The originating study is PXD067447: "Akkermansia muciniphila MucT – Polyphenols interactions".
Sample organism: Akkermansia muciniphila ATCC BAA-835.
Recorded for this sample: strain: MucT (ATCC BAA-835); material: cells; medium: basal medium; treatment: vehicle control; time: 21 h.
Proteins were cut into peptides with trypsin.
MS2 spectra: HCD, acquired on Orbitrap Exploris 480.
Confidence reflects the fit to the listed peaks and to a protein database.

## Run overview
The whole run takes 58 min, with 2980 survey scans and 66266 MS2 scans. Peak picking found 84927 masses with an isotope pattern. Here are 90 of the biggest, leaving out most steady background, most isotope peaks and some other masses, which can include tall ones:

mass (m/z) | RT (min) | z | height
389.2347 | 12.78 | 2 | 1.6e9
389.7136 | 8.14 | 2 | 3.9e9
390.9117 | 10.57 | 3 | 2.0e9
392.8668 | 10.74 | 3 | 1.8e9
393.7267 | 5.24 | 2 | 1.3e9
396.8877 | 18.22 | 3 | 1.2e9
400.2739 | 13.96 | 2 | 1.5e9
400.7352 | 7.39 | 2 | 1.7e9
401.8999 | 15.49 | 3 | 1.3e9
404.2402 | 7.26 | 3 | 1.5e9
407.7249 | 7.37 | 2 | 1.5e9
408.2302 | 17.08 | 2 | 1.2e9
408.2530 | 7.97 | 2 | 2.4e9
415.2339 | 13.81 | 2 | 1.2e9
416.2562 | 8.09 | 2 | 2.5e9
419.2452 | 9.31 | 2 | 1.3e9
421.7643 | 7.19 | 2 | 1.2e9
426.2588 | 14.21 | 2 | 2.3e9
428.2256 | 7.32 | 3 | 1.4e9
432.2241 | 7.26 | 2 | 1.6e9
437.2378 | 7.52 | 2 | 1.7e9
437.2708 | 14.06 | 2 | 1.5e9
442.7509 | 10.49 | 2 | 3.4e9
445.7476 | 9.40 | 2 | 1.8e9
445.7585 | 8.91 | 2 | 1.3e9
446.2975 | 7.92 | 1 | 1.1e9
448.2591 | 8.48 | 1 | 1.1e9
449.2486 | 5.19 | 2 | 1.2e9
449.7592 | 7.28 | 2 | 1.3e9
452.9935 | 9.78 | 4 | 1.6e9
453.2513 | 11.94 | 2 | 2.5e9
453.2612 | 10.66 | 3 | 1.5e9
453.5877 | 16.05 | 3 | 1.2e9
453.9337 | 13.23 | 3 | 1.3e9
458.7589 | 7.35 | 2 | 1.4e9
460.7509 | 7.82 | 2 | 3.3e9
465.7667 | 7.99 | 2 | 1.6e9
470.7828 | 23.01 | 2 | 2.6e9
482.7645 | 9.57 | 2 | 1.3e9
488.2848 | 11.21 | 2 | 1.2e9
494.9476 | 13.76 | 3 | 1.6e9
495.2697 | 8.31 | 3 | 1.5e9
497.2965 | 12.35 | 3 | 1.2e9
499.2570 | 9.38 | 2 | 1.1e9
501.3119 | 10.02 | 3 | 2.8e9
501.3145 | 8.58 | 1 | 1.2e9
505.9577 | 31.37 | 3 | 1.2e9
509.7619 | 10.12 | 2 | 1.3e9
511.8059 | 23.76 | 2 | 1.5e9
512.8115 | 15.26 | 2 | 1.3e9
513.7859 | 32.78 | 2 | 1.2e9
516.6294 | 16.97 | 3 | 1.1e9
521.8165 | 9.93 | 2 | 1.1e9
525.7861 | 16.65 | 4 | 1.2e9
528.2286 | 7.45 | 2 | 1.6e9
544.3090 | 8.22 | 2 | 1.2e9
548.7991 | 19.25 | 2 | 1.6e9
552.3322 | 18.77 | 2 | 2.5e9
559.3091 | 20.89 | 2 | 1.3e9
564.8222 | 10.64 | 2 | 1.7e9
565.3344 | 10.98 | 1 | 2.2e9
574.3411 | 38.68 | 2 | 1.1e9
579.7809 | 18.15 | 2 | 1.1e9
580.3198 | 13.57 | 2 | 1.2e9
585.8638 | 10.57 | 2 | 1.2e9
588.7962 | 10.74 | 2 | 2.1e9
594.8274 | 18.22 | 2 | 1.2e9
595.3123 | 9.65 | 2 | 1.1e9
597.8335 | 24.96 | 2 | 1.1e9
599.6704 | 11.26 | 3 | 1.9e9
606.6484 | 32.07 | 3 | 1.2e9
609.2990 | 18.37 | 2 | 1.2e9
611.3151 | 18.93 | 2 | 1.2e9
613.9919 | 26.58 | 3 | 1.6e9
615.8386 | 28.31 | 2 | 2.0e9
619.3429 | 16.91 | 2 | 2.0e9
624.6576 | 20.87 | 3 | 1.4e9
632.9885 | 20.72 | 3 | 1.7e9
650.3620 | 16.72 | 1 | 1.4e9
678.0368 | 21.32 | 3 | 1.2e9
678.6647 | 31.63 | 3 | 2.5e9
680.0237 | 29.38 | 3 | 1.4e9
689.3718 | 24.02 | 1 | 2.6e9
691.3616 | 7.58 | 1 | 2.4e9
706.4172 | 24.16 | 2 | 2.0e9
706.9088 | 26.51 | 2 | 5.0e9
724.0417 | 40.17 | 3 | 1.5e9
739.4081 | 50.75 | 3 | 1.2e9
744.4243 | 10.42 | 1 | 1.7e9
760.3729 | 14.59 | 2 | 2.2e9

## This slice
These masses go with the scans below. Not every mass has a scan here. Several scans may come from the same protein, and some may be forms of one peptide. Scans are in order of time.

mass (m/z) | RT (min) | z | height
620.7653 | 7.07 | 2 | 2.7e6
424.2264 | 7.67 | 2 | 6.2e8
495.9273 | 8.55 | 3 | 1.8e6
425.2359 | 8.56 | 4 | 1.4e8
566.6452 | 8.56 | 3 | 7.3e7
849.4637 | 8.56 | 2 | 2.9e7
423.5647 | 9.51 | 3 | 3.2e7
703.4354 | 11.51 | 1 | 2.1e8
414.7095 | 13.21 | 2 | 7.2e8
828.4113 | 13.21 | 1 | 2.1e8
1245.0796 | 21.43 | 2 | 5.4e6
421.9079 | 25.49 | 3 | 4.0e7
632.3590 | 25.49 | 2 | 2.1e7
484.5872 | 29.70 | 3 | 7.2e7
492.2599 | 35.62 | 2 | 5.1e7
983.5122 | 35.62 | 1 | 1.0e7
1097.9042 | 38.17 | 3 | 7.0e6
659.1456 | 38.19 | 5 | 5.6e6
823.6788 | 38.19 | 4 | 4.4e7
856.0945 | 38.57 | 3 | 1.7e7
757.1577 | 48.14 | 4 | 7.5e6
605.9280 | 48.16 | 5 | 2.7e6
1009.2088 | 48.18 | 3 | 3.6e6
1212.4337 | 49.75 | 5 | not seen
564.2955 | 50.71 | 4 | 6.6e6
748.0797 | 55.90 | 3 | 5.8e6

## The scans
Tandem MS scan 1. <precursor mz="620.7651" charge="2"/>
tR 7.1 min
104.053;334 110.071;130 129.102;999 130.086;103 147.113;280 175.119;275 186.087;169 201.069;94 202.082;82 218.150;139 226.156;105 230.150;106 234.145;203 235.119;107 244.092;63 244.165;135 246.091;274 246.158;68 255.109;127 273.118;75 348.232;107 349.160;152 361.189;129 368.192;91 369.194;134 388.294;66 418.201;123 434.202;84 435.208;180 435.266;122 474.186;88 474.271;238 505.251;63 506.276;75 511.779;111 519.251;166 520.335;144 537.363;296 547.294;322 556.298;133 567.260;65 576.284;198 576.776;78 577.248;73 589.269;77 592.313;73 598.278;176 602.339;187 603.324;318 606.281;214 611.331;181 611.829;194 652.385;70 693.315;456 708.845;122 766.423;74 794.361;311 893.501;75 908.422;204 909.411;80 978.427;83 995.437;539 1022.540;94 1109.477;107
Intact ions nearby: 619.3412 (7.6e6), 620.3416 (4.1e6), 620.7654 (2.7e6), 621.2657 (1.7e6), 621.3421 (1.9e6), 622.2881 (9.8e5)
Rank 1: MNSNTSSTGGER (confidence 99%)
Source protein: Uncharacterized protein (Amuc_1875, B2UN78)
Labelled peaks:
995.437: y10
693.315: y7
104.053: immonium M
794.361: y8
175.119: y1
246.091: b2
606.281: y6
519.251: y5
418.201: y4
1109.477: y11
244.092: GGE internal

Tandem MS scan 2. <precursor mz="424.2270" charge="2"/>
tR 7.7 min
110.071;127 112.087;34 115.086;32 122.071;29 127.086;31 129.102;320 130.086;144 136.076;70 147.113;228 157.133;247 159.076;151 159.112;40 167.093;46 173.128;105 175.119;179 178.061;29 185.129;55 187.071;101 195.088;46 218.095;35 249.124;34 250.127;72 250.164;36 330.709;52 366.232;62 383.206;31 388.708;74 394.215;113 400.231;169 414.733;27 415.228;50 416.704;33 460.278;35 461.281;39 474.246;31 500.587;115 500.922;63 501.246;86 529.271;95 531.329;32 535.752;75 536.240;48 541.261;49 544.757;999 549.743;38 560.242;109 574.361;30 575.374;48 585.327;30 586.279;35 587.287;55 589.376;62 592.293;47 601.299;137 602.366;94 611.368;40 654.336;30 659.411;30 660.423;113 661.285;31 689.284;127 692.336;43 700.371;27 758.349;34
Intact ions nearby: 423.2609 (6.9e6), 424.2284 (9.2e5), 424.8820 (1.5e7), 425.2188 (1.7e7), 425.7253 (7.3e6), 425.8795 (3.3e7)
Rank 1: AC(pam)ADKLR (confidence 40%)
Source protein: NAD-dependent epimerase/dehydratase (Amuc_0029, B2UL87), if the peptide is right
Labelled peaks:
175.119: y1
560.242: b5
602.366: y5
388.708: y6 2+
415.228: parent-H2O 2+
218.095: a2
112.087: immonium R-NH3
531.329: y4
585.327: y5-NH3

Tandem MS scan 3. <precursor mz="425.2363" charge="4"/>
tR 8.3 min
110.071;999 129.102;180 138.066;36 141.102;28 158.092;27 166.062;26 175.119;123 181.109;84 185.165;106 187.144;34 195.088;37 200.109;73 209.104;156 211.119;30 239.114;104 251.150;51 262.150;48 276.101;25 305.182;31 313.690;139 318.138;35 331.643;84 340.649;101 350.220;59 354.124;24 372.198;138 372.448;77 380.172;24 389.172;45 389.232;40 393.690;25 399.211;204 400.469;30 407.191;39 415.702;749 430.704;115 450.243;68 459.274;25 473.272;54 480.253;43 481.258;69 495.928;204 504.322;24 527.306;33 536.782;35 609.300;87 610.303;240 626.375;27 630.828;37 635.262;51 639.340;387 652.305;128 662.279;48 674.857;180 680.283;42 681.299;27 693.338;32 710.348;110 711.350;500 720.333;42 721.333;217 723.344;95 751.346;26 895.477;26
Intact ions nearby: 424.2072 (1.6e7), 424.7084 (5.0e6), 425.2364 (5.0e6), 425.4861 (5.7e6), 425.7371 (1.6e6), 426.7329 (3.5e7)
Rank 1: VLHAPERPGDVKHSR (confidence 99%)
Source protein: NAD-dependent epimerase/dehydratase (Amuc_0029, B2UL87)
Labelled peaks:
110.071: immonium H
639.340: y11 2+
495.928: y13 3+
399.211: y3
674.857: y12 2+
209.104: HA internal
313.690: y5 2+
372.198: y13 4+
652.305: PERPGD internal
175.119: y1
185.165: a2
181.109: HA-CO internal
372.448: y13 4+ M+1
200.109: y3 2+
450.243: y12 3+
350.220: b3
251.150: LH internal
262.150: y2
480.253: PERP internal
630.828: y11-NH3 2+
536.782: b10 2+
527.306: y4
400.469: y14 4+
626.375: y5
158.092: y1-NH3
895.477: y8

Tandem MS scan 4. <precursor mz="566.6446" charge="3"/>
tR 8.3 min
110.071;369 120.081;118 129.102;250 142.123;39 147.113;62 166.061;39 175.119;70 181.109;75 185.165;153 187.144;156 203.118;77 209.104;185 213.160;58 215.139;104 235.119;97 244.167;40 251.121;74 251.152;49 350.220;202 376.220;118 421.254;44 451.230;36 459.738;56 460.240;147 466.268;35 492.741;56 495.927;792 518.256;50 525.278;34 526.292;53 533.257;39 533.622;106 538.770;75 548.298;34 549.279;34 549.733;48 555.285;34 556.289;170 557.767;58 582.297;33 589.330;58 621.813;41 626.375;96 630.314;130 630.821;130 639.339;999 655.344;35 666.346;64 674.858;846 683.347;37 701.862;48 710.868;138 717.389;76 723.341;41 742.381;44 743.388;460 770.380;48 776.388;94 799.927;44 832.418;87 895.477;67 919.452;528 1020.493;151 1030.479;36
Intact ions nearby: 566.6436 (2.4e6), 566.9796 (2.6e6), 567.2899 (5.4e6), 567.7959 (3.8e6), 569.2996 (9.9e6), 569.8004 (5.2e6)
Same neutral mass as scan 3, in a different charge state and at about the same time. Recurring here: that scan's b3, y1, y5, y8, y11 2+, y12 2+ and y13 3+.
Rank 1: VLHAPERPGDVKHSR (confidence 99%)
Source protein: NAD-dependent epimerase/dehydratase (Amuc_0029, B2UL87)
Labelled peaks:
639.339: y11 2+
674.858: y12 2+
495.927: y13 3+
743.388: y13 2+
110.071: immonium H
350.220: b3
209.104: HA internal
185.165: a2
630.821: y11-NH3 2+
533.622: y14 3+
626.375: y5
181.109: HA-CO internal
175.119: y1
895.477: y8
666.346: y12-NH3 2+
213.160: b2
526.292: y9 2+
251.152: LH internal
421.254: b4
799.927: y14 2+
582.297: y10-NH3 2+

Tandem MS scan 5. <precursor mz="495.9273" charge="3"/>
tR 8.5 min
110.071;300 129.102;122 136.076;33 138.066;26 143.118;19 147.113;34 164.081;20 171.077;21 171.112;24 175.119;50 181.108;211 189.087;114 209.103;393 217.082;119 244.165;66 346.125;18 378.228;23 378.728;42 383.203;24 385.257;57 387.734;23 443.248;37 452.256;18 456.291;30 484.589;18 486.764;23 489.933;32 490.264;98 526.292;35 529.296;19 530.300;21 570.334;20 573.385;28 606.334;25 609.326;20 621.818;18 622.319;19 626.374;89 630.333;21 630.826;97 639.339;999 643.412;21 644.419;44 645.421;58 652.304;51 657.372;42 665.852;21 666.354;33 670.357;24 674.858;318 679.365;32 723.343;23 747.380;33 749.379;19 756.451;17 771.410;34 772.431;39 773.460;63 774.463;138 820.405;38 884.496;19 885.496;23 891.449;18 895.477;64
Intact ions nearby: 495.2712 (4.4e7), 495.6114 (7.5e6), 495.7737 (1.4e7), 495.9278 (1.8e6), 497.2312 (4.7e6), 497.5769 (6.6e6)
Against scan 4, the neutral mass is about 212.15 Da lighter. The peaks in common include scan 4's y1, y5, y8, y9 2+, y11 2+ and y12 2+. Moved by the same mass: scan 4's b4 to 209.103 (b2 here).
Rank 1: HAPERPGDVKHSR (confidence 99%)
Source protein: NAD-dependent epimerase/dehydratase (Amuc_0029, B2UL87)
Labelled peaks:
639.339: y11 2+
209.103: b2
674.858: y12 2+
110.071: immonium H
181.108: a2
630.826: y11-NH3 2+
626.374: y5
895.477: y8
652.304: PERPGD internal
175.119: y1
526.292: y9 2+
666.354: y12-H2O 2+ M+1
383.203: PER internal
630.333: y11-H2O 2+
665.852: y12-H2O 2+

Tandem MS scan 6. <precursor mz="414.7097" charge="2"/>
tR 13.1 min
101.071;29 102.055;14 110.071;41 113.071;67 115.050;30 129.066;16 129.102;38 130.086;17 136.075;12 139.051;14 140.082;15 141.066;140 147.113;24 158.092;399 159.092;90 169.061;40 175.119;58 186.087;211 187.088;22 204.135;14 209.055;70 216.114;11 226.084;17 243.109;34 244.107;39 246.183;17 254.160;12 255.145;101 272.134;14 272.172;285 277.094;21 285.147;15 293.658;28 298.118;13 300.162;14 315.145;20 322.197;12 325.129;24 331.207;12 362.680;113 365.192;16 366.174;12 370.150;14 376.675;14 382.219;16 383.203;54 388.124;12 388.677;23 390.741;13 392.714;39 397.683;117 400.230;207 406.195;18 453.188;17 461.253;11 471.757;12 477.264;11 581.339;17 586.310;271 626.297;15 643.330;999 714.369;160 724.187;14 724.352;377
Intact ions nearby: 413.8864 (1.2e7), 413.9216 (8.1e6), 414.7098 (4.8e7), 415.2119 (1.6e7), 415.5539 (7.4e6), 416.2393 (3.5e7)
Rank 1: NAGWQPR (confidence 99%)
Source protein: NAD-dependent epimerase/dehydratase (Amuc_0029, B2UL87)
Labelled peaks:
643.330: y5
158.092: a2
272.172: y2
586.310: y4
186.087: b2
400.230: y3
714.369: y6
255.145: y2-NH3
159.092: immonium W
175.119: y1
383.203: y3-NH3
169.061: b2-NH3
244.107: GW internal
243.109: b3
101.071: immonium Q
293.658: y4 2+
315.145: WQ internal
406.195: parent-NH3 2+
226.084: b3-NH3
382.219: y3-H2O
129.066: AG internal
285.147: y4-NH3 2+
254.160: y2-H2O
216.114: GW-CO internal

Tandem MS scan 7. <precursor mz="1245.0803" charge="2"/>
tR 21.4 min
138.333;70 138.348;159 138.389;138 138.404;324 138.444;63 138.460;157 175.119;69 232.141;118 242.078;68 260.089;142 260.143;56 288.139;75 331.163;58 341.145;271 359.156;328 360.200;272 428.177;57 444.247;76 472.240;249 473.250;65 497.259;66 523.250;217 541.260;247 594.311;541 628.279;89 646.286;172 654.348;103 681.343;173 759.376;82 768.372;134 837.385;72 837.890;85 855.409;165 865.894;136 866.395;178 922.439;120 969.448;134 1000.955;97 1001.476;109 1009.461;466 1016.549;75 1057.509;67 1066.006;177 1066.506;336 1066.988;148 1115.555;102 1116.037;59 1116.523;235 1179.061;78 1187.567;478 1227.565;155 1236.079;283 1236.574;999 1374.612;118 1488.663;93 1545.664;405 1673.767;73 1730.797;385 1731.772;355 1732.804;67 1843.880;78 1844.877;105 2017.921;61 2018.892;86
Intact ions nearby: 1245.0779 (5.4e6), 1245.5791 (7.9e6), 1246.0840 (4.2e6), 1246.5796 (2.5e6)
Rank 1: unassigned

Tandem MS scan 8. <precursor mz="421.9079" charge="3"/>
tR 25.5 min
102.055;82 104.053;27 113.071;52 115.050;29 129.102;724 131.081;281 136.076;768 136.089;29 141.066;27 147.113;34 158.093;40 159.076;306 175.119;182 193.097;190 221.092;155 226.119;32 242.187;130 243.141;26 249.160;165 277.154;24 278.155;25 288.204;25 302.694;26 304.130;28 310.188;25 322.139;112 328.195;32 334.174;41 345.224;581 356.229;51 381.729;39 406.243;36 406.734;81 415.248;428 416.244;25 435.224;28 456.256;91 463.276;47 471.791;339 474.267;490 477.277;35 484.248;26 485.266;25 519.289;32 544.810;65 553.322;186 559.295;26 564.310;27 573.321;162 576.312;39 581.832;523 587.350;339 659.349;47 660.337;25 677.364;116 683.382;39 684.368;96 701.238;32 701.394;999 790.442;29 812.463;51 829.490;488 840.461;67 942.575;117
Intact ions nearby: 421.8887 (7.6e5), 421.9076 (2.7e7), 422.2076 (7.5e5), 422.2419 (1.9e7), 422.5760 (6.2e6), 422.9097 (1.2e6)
Rank 1: TGYLKNLEGLR (confidence 99%)
Source protein: NAD-dependent epimerase/dehydratase (Amuc_0029, B2UL87)
Labelled peaks:
701.394: y6
136.076: immonium Y
345.224: y3
581.832: y10 2+
474.267: y4
829.490: y7
415.248: y7 2+
587.350: y5
471.791: y8 2+
159.076: b2
131.081: a2
193.097: GY-CO internal
553.322: y9 2+
175.119: y1
249.160: YL-CO internal
573.321: y10-NH3 2+
221.092: GY internal
242.187: LK internal
942.575: y8
677.364: b6
322.139: b3
684.368: y6-NH3
456.256: y4-H2O
102.055: immonium E
406.734: y7-NH3 2+
544.810: y9-NH3 2+
812.463: y7-NH3
356.229: LKN internal
463.276: y8-NH3 2+
659.349: b6-H2O
334.174: GYL internal
158.093: y1-NH3
683.382: y6-H2O
406.243: y7-H2O 2+
328.195: y3-NH3
790.442: b7
435.224: b4
304.130: b3-H2O
141.066: b2-H2O
288.204: y2
660.337: b6-NH3
277.154: YL internal

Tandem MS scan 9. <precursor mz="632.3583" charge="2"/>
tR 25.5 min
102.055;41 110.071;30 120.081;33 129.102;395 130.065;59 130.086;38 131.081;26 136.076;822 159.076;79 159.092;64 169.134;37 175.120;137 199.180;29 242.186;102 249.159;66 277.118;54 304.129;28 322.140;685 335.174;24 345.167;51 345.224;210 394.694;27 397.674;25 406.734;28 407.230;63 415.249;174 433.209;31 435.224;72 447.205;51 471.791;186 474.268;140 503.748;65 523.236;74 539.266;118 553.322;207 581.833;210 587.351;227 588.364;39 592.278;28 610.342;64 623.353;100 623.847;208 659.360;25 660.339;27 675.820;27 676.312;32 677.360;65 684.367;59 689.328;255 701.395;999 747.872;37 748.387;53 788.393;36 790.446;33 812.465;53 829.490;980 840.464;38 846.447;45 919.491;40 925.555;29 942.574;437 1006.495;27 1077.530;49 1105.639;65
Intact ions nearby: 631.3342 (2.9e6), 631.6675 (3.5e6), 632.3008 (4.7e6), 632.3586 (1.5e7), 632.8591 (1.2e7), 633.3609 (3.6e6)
Same neutral mass as scan 8, in a different charge state and at about the same time. Recurring here: that scan's y5, y6, y7, y7 2+, y8, y8 2+, y9 2+ and y10 2+.
Rank 1: TGYLKNLEGLR (confidence 99%)
Source protein: NAD-dependent epimerase/dehydratase (Amuc_0029, B2UL87)
Labelled peaks:
701.395: y6
829.490: y7
136.076: immonium Y
322.140: b3
942.574: y8
587.351: y5
581.833: y10 2+
345.224: y3
623.847: parent-NH3 2+
553.322: y9 2+
471.791: y8 2+
415.249: y7 2+
474.268: y4
175.120: y1
242.186: LK internal
623.353: parent-H2O 2+
159.076: b2
435.224: b4
1105.639: y9
677.360: b6
407.230: a4
684.367: y6-NH3
812.465: y7-NH3
102.055: immonium E
919.491: b8
790.446: b7
925.555: y8-NH3
406.734: y7-NH3 2+
304.129: b3-H2O
660.339: b6-NH3
131.081: a2

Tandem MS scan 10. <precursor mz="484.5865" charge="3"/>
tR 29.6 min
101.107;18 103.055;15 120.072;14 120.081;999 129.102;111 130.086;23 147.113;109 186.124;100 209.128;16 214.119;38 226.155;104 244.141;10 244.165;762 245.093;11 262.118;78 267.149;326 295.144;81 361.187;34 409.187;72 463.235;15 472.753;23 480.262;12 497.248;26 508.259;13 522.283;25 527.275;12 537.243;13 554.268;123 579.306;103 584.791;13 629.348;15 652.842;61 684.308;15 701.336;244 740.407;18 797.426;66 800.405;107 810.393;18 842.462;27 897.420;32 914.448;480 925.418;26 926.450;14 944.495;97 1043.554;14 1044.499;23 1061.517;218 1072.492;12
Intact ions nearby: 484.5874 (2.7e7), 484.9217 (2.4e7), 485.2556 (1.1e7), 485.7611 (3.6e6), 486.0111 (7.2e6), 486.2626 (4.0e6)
Rank 1: FFNVFGPRQDPK (confidence 99%)
Source protein: NAD-dependent epimerase/dehydratase (Amuc_0029, B2UL87)
Labelled peaks:
120.081: immonium F
244.165: y2
267.149: a2
129.102: y1-H2O
147.113: y1
226.155: y2-H2O
579.306: y10 2+
186.124: NV-CO internal
944.495: y8
295.144: b2
262.118: FN internal
409.187: b3
797.426: y7
652.842: y11 2+
214.119: NV internal
361.187: FNV internal
497.248: PRQD internal
522.283: y9 2+
130.086: y1-NH3
472.753: y8 2+
740.407: y6
101.107: immonium K
1043.554: y9
508.259: b4
480.262: a4

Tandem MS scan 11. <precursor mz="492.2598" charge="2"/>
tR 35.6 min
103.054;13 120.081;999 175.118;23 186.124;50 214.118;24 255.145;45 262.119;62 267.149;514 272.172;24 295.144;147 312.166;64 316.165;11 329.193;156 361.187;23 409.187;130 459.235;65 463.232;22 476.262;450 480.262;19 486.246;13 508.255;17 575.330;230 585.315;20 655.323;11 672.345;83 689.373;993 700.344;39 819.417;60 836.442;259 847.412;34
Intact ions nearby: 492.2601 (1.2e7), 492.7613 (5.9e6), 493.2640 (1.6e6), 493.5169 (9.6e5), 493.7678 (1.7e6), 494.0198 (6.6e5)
Relative to scan 10, this peptide measures about 468.23 Da lighter. The peaks in common include scan 10's b2, b3 and b4. Moved by the same mass: scan 10's y6 to 272.172 (y2 here), y7 to 329.193 (y3 here), y8 to 476.262 (y4 here), y9 to 575.330 (y5 here).
Rank 1: FFNVFGPR (confidence 99%)
Source protein: NAD-dependent epimerase/dehydratase (Amuc_0029, B2UL87)
Labelled peaks:
120.081: immonium F
689.373: y6
267.149: a2
476.262: y4
836.442: y7
575.330: y5
329.193: y3
295.144: b2
409.187: b3
672.345: y6-NH3
459.235: y4-NH3
312.166: y3-NH3
262.119: FN internal
819.417: y7-NH3
186.124: NV-CO internal
255.145: y2-NH3
272.172: y2
214.118: NV internal
175.118: y1
361.187: FNV internal
480.262: a4
508.255: b4
655.323: b5

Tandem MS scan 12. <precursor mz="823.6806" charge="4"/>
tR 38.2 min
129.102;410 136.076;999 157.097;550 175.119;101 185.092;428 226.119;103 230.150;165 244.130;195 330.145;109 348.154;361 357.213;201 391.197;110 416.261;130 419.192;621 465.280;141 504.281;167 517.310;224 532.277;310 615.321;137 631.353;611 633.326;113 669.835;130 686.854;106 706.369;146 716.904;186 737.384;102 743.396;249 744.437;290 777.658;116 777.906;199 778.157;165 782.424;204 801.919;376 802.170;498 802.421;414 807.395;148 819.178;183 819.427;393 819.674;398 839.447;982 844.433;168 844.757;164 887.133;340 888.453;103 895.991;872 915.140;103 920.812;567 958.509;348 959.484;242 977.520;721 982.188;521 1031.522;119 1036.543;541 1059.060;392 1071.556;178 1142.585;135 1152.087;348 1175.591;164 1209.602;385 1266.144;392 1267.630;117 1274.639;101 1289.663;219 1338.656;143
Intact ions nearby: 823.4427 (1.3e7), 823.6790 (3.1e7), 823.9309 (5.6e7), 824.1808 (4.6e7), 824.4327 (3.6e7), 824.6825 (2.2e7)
Rank 1: SPYAITKLDGEYYLNMFRAEGKINTAAVR (confidence 99%)
Source protein: NAD-dependent epimerase/dehydratase (Amuc_0029, B2UL87)
Labelled peaks:
136.076: immonium Y
839.447: y15 2+
895.991: y16 2+
977.520: y17 2+
419.192: b4
631.353: y6
920.812: y24 3+
157.097: a2
1036.543: y27 3+
982.188: y26 3+
802.170: y28 4+ M+1
185.092: b2
802.421: y28 4+ M+2
819.674: parent-NH3 4+ M+1
819.427: parent-NH3 4+
1266.144: y22 2+
1059.060: y18 2+
1209.602: y21 2+
801.919: y28 4+
348.154: b3
958.509: y25 3+
1152.087: y20 2+
887.133: y23 3+
532.277: b5
744.437: y7
959.484: b25 3+
517.310: y5
782.424: y14 2+
357.213: KLD internal
777.906: y27 4+ M+1
244.130: TAA internal
716.904: y13 2+
819.178: parent-H2O 4+
844.433: y22 3+
504.281: a5
230.150: TK internal
778.157: y27 4+ M+2
1175.591: b11
807.395: b21 3+
706.369: y18 3+
1338.656: b12
465.280: y9 2+
615.321: b6-H2O
669.835: b12 2+
416.261: y4
777.658: y27 4+
633.326: b6
391.197: a4
330.145: b3-H2O
226.119: TAA-H2O internal
1274.639: b22 2+
175.119: y1

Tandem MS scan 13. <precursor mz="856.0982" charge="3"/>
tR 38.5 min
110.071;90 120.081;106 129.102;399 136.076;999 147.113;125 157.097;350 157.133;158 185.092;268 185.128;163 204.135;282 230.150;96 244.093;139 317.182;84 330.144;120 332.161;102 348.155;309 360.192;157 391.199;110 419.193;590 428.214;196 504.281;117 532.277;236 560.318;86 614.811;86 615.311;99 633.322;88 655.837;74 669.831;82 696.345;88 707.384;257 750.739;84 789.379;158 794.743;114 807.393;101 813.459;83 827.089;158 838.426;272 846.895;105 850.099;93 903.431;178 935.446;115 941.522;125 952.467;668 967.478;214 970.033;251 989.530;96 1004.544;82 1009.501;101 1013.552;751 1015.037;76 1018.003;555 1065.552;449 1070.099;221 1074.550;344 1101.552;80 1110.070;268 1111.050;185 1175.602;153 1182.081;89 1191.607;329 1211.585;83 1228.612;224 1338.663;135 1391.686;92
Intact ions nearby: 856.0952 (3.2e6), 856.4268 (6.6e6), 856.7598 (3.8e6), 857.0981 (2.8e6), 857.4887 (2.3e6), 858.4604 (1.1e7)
Against scan 12, this peptide measures about 725.42 Da lighter. The peaks in common include that scan's b2, b3, b4, b5, b6, b11, b12 and b12 2+. Shifted by that mass, divided by the ion's charge: that scan's y17 2+ to 614.811 (y10 2+ here), y18 2+ to 696.345 (y11 2+ here), y20 2+ to 789.379 (y13 2+ here), y21 2+ to 846.895 (y14 2+ here), y22 2+ to 903.431 (y15 2+ here).
Rank 1: SPYAITKLDGEYYLNMFRAEGK (confidence 99%)
Source protein: NAD-dependent epimerase/dehydratase (Amuc_0029, B2UL87)
Labelled peaks:
136.076: immonium Y
952.467: y8
419.193: b4
1018.003: y17 2+
1065.552: y9
129.102: y1-H2O
157.097: a2
1074.550: y18 2+
1191.607: y20 2+
348.155: b3
204.135: y2
838.426: y7
1110.070: y19 2+
185.092: b2
707.384: y6
532.277: b5
1228.612: y10
967.478: y16 2+
903.431: y15 2+
185.128: AI internal
157.133: AI-CO internal
789.379: y13 2+
827.089: y21 3+
1175.602: b11
1338.663: b12
147.113: y1
330.144: b3-H2O
504.281: a5
935.446: y8-NH3
391.199: a4
120.081: immonium F
846.895: y14 2+
332.161: PYA internal
1009.501: y17-NH3 2+
615.311: b6-H2O
230.150: TK internal
989.530: b9
850.099: parent-H2O 3+
1391.686: y11
1182.081: b20 2+
696.345: y11 2+
633.322: b6
560.318: y5
614.811: y10 2+
1211.585: y10-NH3
669.831: b12 2+
1101.552: y19-NH3 2+

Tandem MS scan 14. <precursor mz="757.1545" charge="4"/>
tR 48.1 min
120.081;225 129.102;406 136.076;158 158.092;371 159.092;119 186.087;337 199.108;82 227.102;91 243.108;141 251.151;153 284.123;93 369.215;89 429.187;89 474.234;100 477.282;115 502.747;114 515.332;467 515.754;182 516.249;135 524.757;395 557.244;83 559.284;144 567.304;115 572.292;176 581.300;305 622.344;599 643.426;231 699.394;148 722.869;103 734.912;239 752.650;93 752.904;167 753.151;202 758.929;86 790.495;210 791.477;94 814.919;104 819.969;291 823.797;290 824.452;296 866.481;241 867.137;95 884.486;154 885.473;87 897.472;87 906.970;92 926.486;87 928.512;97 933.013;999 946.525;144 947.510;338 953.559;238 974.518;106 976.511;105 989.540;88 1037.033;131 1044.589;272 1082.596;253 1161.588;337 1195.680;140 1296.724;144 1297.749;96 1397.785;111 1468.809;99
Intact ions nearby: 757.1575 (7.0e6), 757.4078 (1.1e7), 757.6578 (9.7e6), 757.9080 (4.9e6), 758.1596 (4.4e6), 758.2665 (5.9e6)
Rank 1: NAGWQPRHTLPEGLATTLEYFKGILGR (confidence 99%)
Source protein: NAD-dependent epimerase/dehydratase (Amuc_0029, B2UL87)
Labelled peaks:
933.013: y17 2+
622.344: y17 3+
515.332: y5
524.757: b9 2+
158.092: a2
947.510: y25 3+
186.087: b2
1161.588: b10
581.300: b10 2+
819.969: y15 2+
823.797: y22 3+
1082.596: y9
866.481: y23 3+
734.912: y13 2+
953.559: y8
643.426: y6
120.081: immonium F
790.495: y7
753.151: parent-NH3 4+ M+1
515.754: b9-H2O 2+
572.292: b10-H2O 2+
752.904: parent-NH3 4+
136.076: immonium Y
884.486: y16 2+
699.394: y12 2+
1296.724: y11
243.108: b3
1195.680: y10
516.249: b9-NH3 2+
1037.033: b19 2+
159.092: immonium W
477.282: y8 2+
1397.785: y12
814.919: b15 2+
722.869: b13 2+
474.234: b8 2+
1468.809: y13
928.512: y24 3+
284.123: PEG internal
752.650: parent-H2O 4+
906.970: b17-H2O 2+
227.102: PE internal
429.187: b4
989.540: y18 2+
557.244: b5
199.108: PE-CO internal

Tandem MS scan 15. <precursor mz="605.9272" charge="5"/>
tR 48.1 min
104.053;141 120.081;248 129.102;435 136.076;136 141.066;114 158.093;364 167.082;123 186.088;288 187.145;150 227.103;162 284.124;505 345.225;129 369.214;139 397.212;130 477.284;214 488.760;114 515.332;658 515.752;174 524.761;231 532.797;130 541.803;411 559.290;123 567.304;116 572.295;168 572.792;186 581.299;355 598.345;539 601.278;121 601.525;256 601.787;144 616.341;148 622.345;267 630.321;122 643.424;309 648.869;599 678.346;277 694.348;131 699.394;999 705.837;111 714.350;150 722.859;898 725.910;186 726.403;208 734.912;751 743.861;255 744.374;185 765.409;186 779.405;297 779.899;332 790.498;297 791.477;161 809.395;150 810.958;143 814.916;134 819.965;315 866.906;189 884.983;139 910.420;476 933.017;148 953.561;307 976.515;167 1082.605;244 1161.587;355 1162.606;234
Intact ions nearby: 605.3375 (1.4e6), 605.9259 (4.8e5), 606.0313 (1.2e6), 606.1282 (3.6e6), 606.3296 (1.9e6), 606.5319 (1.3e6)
The same neutral mass as scan 14, in a different charge state and at about the same time. Recurring here: scan 14's y8, y8 2+, y9, y12 2+, y13 2+, y15 2+, y17 2+ and y17 3+.
Rank 1: NAGWQPRHTLPEGLATTLEYFKGILGR (confidence 99%)
Source protein: NAD-dependent epimerase/dehydratase (Amuc_0029, B2UL87)
Labelled peaks:
699.394: y12 2+
722.859: b13 2+
734.912: y13 2+
515.332: y5
648.869: y11 2+
598.345: y10 2+
284.124: PEG internal
541.803: y9 2+
158.093: a2
1161.587: b10
581.299: b10 2+
779.899: b14 2+ M+1
819.965: y15 2+
643.424: y6
953.561: y8
779.405: b14 2+
790.498: y7
186.088: b2
622.345: y17 3+
120.081: immonium F
1082.605: y9
524.761: b9 2+
477.284: y8 2+
726.403: y13-NH3 2+
725.910: y13-H2O 2+
572.792: b10-NH3 2+
515.752: b9-H2O 2+
572.295: b10-H2O 2+
227.103: PE internal
714.350: b13-NH3 2+
933.017: y17 2+
810.958: y15-H2O 2+
136.076: immonium Y
814.916: b15 2+
694.348: b12 2+
397.212: LPEG internal
532.797: y9-H2O 2+
345.225: y3

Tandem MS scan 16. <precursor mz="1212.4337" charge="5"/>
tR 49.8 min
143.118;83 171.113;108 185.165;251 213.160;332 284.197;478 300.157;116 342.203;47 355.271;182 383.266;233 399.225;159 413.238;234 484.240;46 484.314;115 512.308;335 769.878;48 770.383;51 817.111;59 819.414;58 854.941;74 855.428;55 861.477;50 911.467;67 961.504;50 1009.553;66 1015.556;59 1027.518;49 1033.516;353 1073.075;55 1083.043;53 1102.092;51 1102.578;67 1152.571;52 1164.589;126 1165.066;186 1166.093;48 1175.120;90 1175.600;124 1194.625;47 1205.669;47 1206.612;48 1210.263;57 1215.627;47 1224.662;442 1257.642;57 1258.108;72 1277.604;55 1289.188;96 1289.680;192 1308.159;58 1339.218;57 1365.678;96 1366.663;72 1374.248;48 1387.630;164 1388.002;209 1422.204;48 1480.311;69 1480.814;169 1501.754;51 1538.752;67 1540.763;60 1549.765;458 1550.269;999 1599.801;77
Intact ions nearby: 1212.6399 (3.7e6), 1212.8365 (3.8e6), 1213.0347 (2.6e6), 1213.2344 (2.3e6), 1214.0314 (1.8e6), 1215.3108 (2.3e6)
Rank 1: no peptide assigned

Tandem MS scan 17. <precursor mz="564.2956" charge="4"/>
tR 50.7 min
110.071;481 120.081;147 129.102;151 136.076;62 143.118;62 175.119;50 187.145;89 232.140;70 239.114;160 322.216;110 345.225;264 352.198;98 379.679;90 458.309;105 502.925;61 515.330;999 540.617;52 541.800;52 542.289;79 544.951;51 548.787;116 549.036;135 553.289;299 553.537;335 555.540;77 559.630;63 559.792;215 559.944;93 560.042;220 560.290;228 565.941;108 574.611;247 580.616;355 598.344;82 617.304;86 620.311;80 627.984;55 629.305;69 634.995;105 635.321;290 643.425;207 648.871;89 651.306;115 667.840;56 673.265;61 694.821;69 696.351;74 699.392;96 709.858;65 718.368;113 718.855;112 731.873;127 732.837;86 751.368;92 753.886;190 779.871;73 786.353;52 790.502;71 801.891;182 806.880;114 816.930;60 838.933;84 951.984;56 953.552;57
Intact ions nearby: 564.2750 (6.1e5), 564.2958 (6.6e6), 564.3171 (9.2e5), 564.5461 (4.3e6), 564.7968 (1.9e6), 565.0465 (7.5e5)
Rank 1: unassigned

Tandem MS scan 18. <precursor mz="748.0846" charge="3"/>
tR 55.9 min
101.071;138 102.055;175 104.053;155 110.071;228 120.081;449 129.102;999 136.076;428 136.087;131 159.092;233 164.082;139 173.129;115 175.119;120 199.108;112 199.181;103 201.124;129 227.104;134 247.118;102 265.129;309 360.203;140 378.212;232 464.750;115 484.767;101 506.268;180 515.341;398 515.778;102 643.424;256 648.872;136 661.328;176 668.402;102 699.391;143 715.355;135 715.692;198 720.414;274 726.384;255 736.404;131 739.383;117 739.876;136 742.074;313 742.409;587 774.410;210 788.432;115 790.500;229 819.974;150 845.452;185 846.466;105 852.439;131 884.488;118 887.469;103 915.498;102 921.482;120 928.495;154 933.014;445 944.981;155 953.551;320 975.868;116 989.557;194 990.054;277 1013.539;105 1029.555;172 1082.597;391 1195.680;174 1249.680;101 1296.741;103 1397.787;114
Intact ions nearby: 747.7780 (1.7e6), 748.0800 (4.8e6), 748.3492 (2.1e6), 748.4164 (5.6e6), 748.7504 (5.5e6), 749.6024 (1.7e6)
Relative to scan 14, the neutral mass is about 783.36 Da lighter. The peaks in common include scan 14's y10, y11, y12, y12 2+, y15 2+, y16 2+, y17 2+ and y18 2+.
Rank 1: (+26)-HTLPEGLATTLEYFKGILGR (confidence 90%)
Source protein: NAD-dependent epimerase/dehydratase (Amuc_0029, B2UL87)
Labelled peaks:
742.409: parent-NH3 3+
120.081: immonium F
933.014: y17 2+
136.076: immonium Y
1082.597: y9
953.551: y8
742.074: parent-H2O 3+
265.129: b2
990.054: y18 2+ M+1
643.424: y6
378.212: b3
790.500: y7
110.071: immonium H
774.410: b7
989.557: y18 2+
845.452: b8
661.328: b6
102.055: immonium E
1195.680: y10
1029.555: b10-H2O
928.495: b9-H2O
819.974: y15 2+
699.391: y12 2+
360.203: b3-H2O
164.082: b1
648.872: y11 2+
227.104: PE internal
136.087: a1
175.119: y1
884.488: y16 2+
464.750: b9-H2O 2+
1397.787: y12
199.108: PE-CO internal
1296.741: y11
247.118: b2-H2O

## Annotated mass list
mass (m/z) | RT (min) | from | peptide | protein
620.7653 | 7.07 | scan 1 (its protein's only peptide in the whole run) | MNSNTSSTGGER | Uncharacterized protein (B2UN78) (rests on one peptide)
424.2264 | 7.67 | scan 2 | AC(pam)ADKLR (only a guess) | NAD-dependent epimerase/dehydratase (B2UL87), if the peptide is right
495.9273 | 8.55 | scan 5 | HAPERPGDVKHSR | NAD-dependent epimerase/dehydratase (B2UL87)
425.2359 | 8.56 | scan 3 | VLHAPERPGDVKHSR | NAD-dependent epimerase/dehydratase (B2UL87)
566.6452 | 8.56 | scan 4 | VLHAPERPGDVKHSR | NAD-dependent epimerase/dehydratase (B2UL87)
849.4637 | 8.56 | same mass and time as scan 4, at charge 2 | VLHAPERPGDVKHSR | NAD-dependent epimerase/dehydratase (B2UL87)
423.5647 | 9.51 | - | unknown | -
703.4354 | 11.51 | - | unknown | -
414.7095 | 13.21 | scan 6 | NAGWQPR | NAD-dependent epimerase/dehydratase (B2UL87)
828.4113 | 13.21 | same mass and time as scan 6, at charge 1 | NAGWQPR | NAD-dependent epimerase/dehydratase (B2UL87)
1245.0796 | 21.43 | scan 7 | unknown | -
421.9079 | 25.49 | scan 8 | TGYLKNLEGLR | NAD-dependent epimerase/dehydratase (B2UL87)
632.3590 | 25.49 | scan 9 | TGYLKNLEGLR | NAD-dependent epimerase/dehydratase (B2UL87)
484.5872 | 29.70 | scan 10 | FFNVFGPRQDPK | NAD-dependent epimerase/dehydratase (B2UL87)
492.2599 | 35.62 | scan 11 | FFNVFGPR | NAD-dependent epimerase/dehydratase (B2UL87)
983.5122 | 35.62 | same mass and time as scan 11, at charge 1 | FFNVFGPR | NAD-dependent epimerase/dehydratase (B2UL87)
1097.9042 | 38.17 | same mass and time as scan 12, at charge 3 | SPYAITKLDGEYYLNMFRAEGKINTAAVR | NAD-dependent epimerase/dehydratase (B2UL87)
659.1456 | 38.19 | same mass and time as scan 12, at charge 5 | SPYAITKLDGEYYLNMFRAEGKINTAAVR | NAD-dependent epimerase/dehydratase (B2UL87)
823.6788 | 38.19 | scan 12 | SPYAITKLDGEYYLNMFRAEGKINTAAVR | NAD-dependent epimerase/dehydratase (B2UL87)
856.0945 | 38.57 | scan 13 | SPYAITKLDGEYYLNMFRAEGK | NAD-dependent epimerase/dehydratase (B2UL87)
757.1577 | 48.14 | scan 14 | NAGWQPRHTLPEGLATTLEYFKGILGR | NAD-dependent epimerase/dehydratase (B2UL87)
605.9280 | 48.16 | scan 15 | NAGWQPRHTLPEGLATTLEYFKGILGR | NAD-dependent epimerase/dehydratase (B2UL87)
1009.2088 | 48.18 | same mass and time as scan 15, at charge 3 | NAGWQPRHTLPEGLATTLEYFKGILGR | NAD-dependent epimerase/dehydratase (B2UL87)
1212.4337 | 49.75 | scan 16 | unknown | -
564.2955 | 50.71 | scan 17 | unknown | -
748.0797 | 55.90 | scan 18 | (+26)-HTLPEGLATTLEYFKGILGR | NAD-dependent epimerase/dehydratase (B2UL87)

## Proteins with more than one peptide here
- Scans 3, 4, 5, 6, 8, 9, 10, 11, 12, 13, 14, 15 and 18: 10 peptides of NAD-dependent epimerase/dehydratase (Amuc_0029, B2UL87). These scans cover residues 35-45, 138-178, 260-274 and 282-308 of its 308 residues. Scan 2 may belong here too.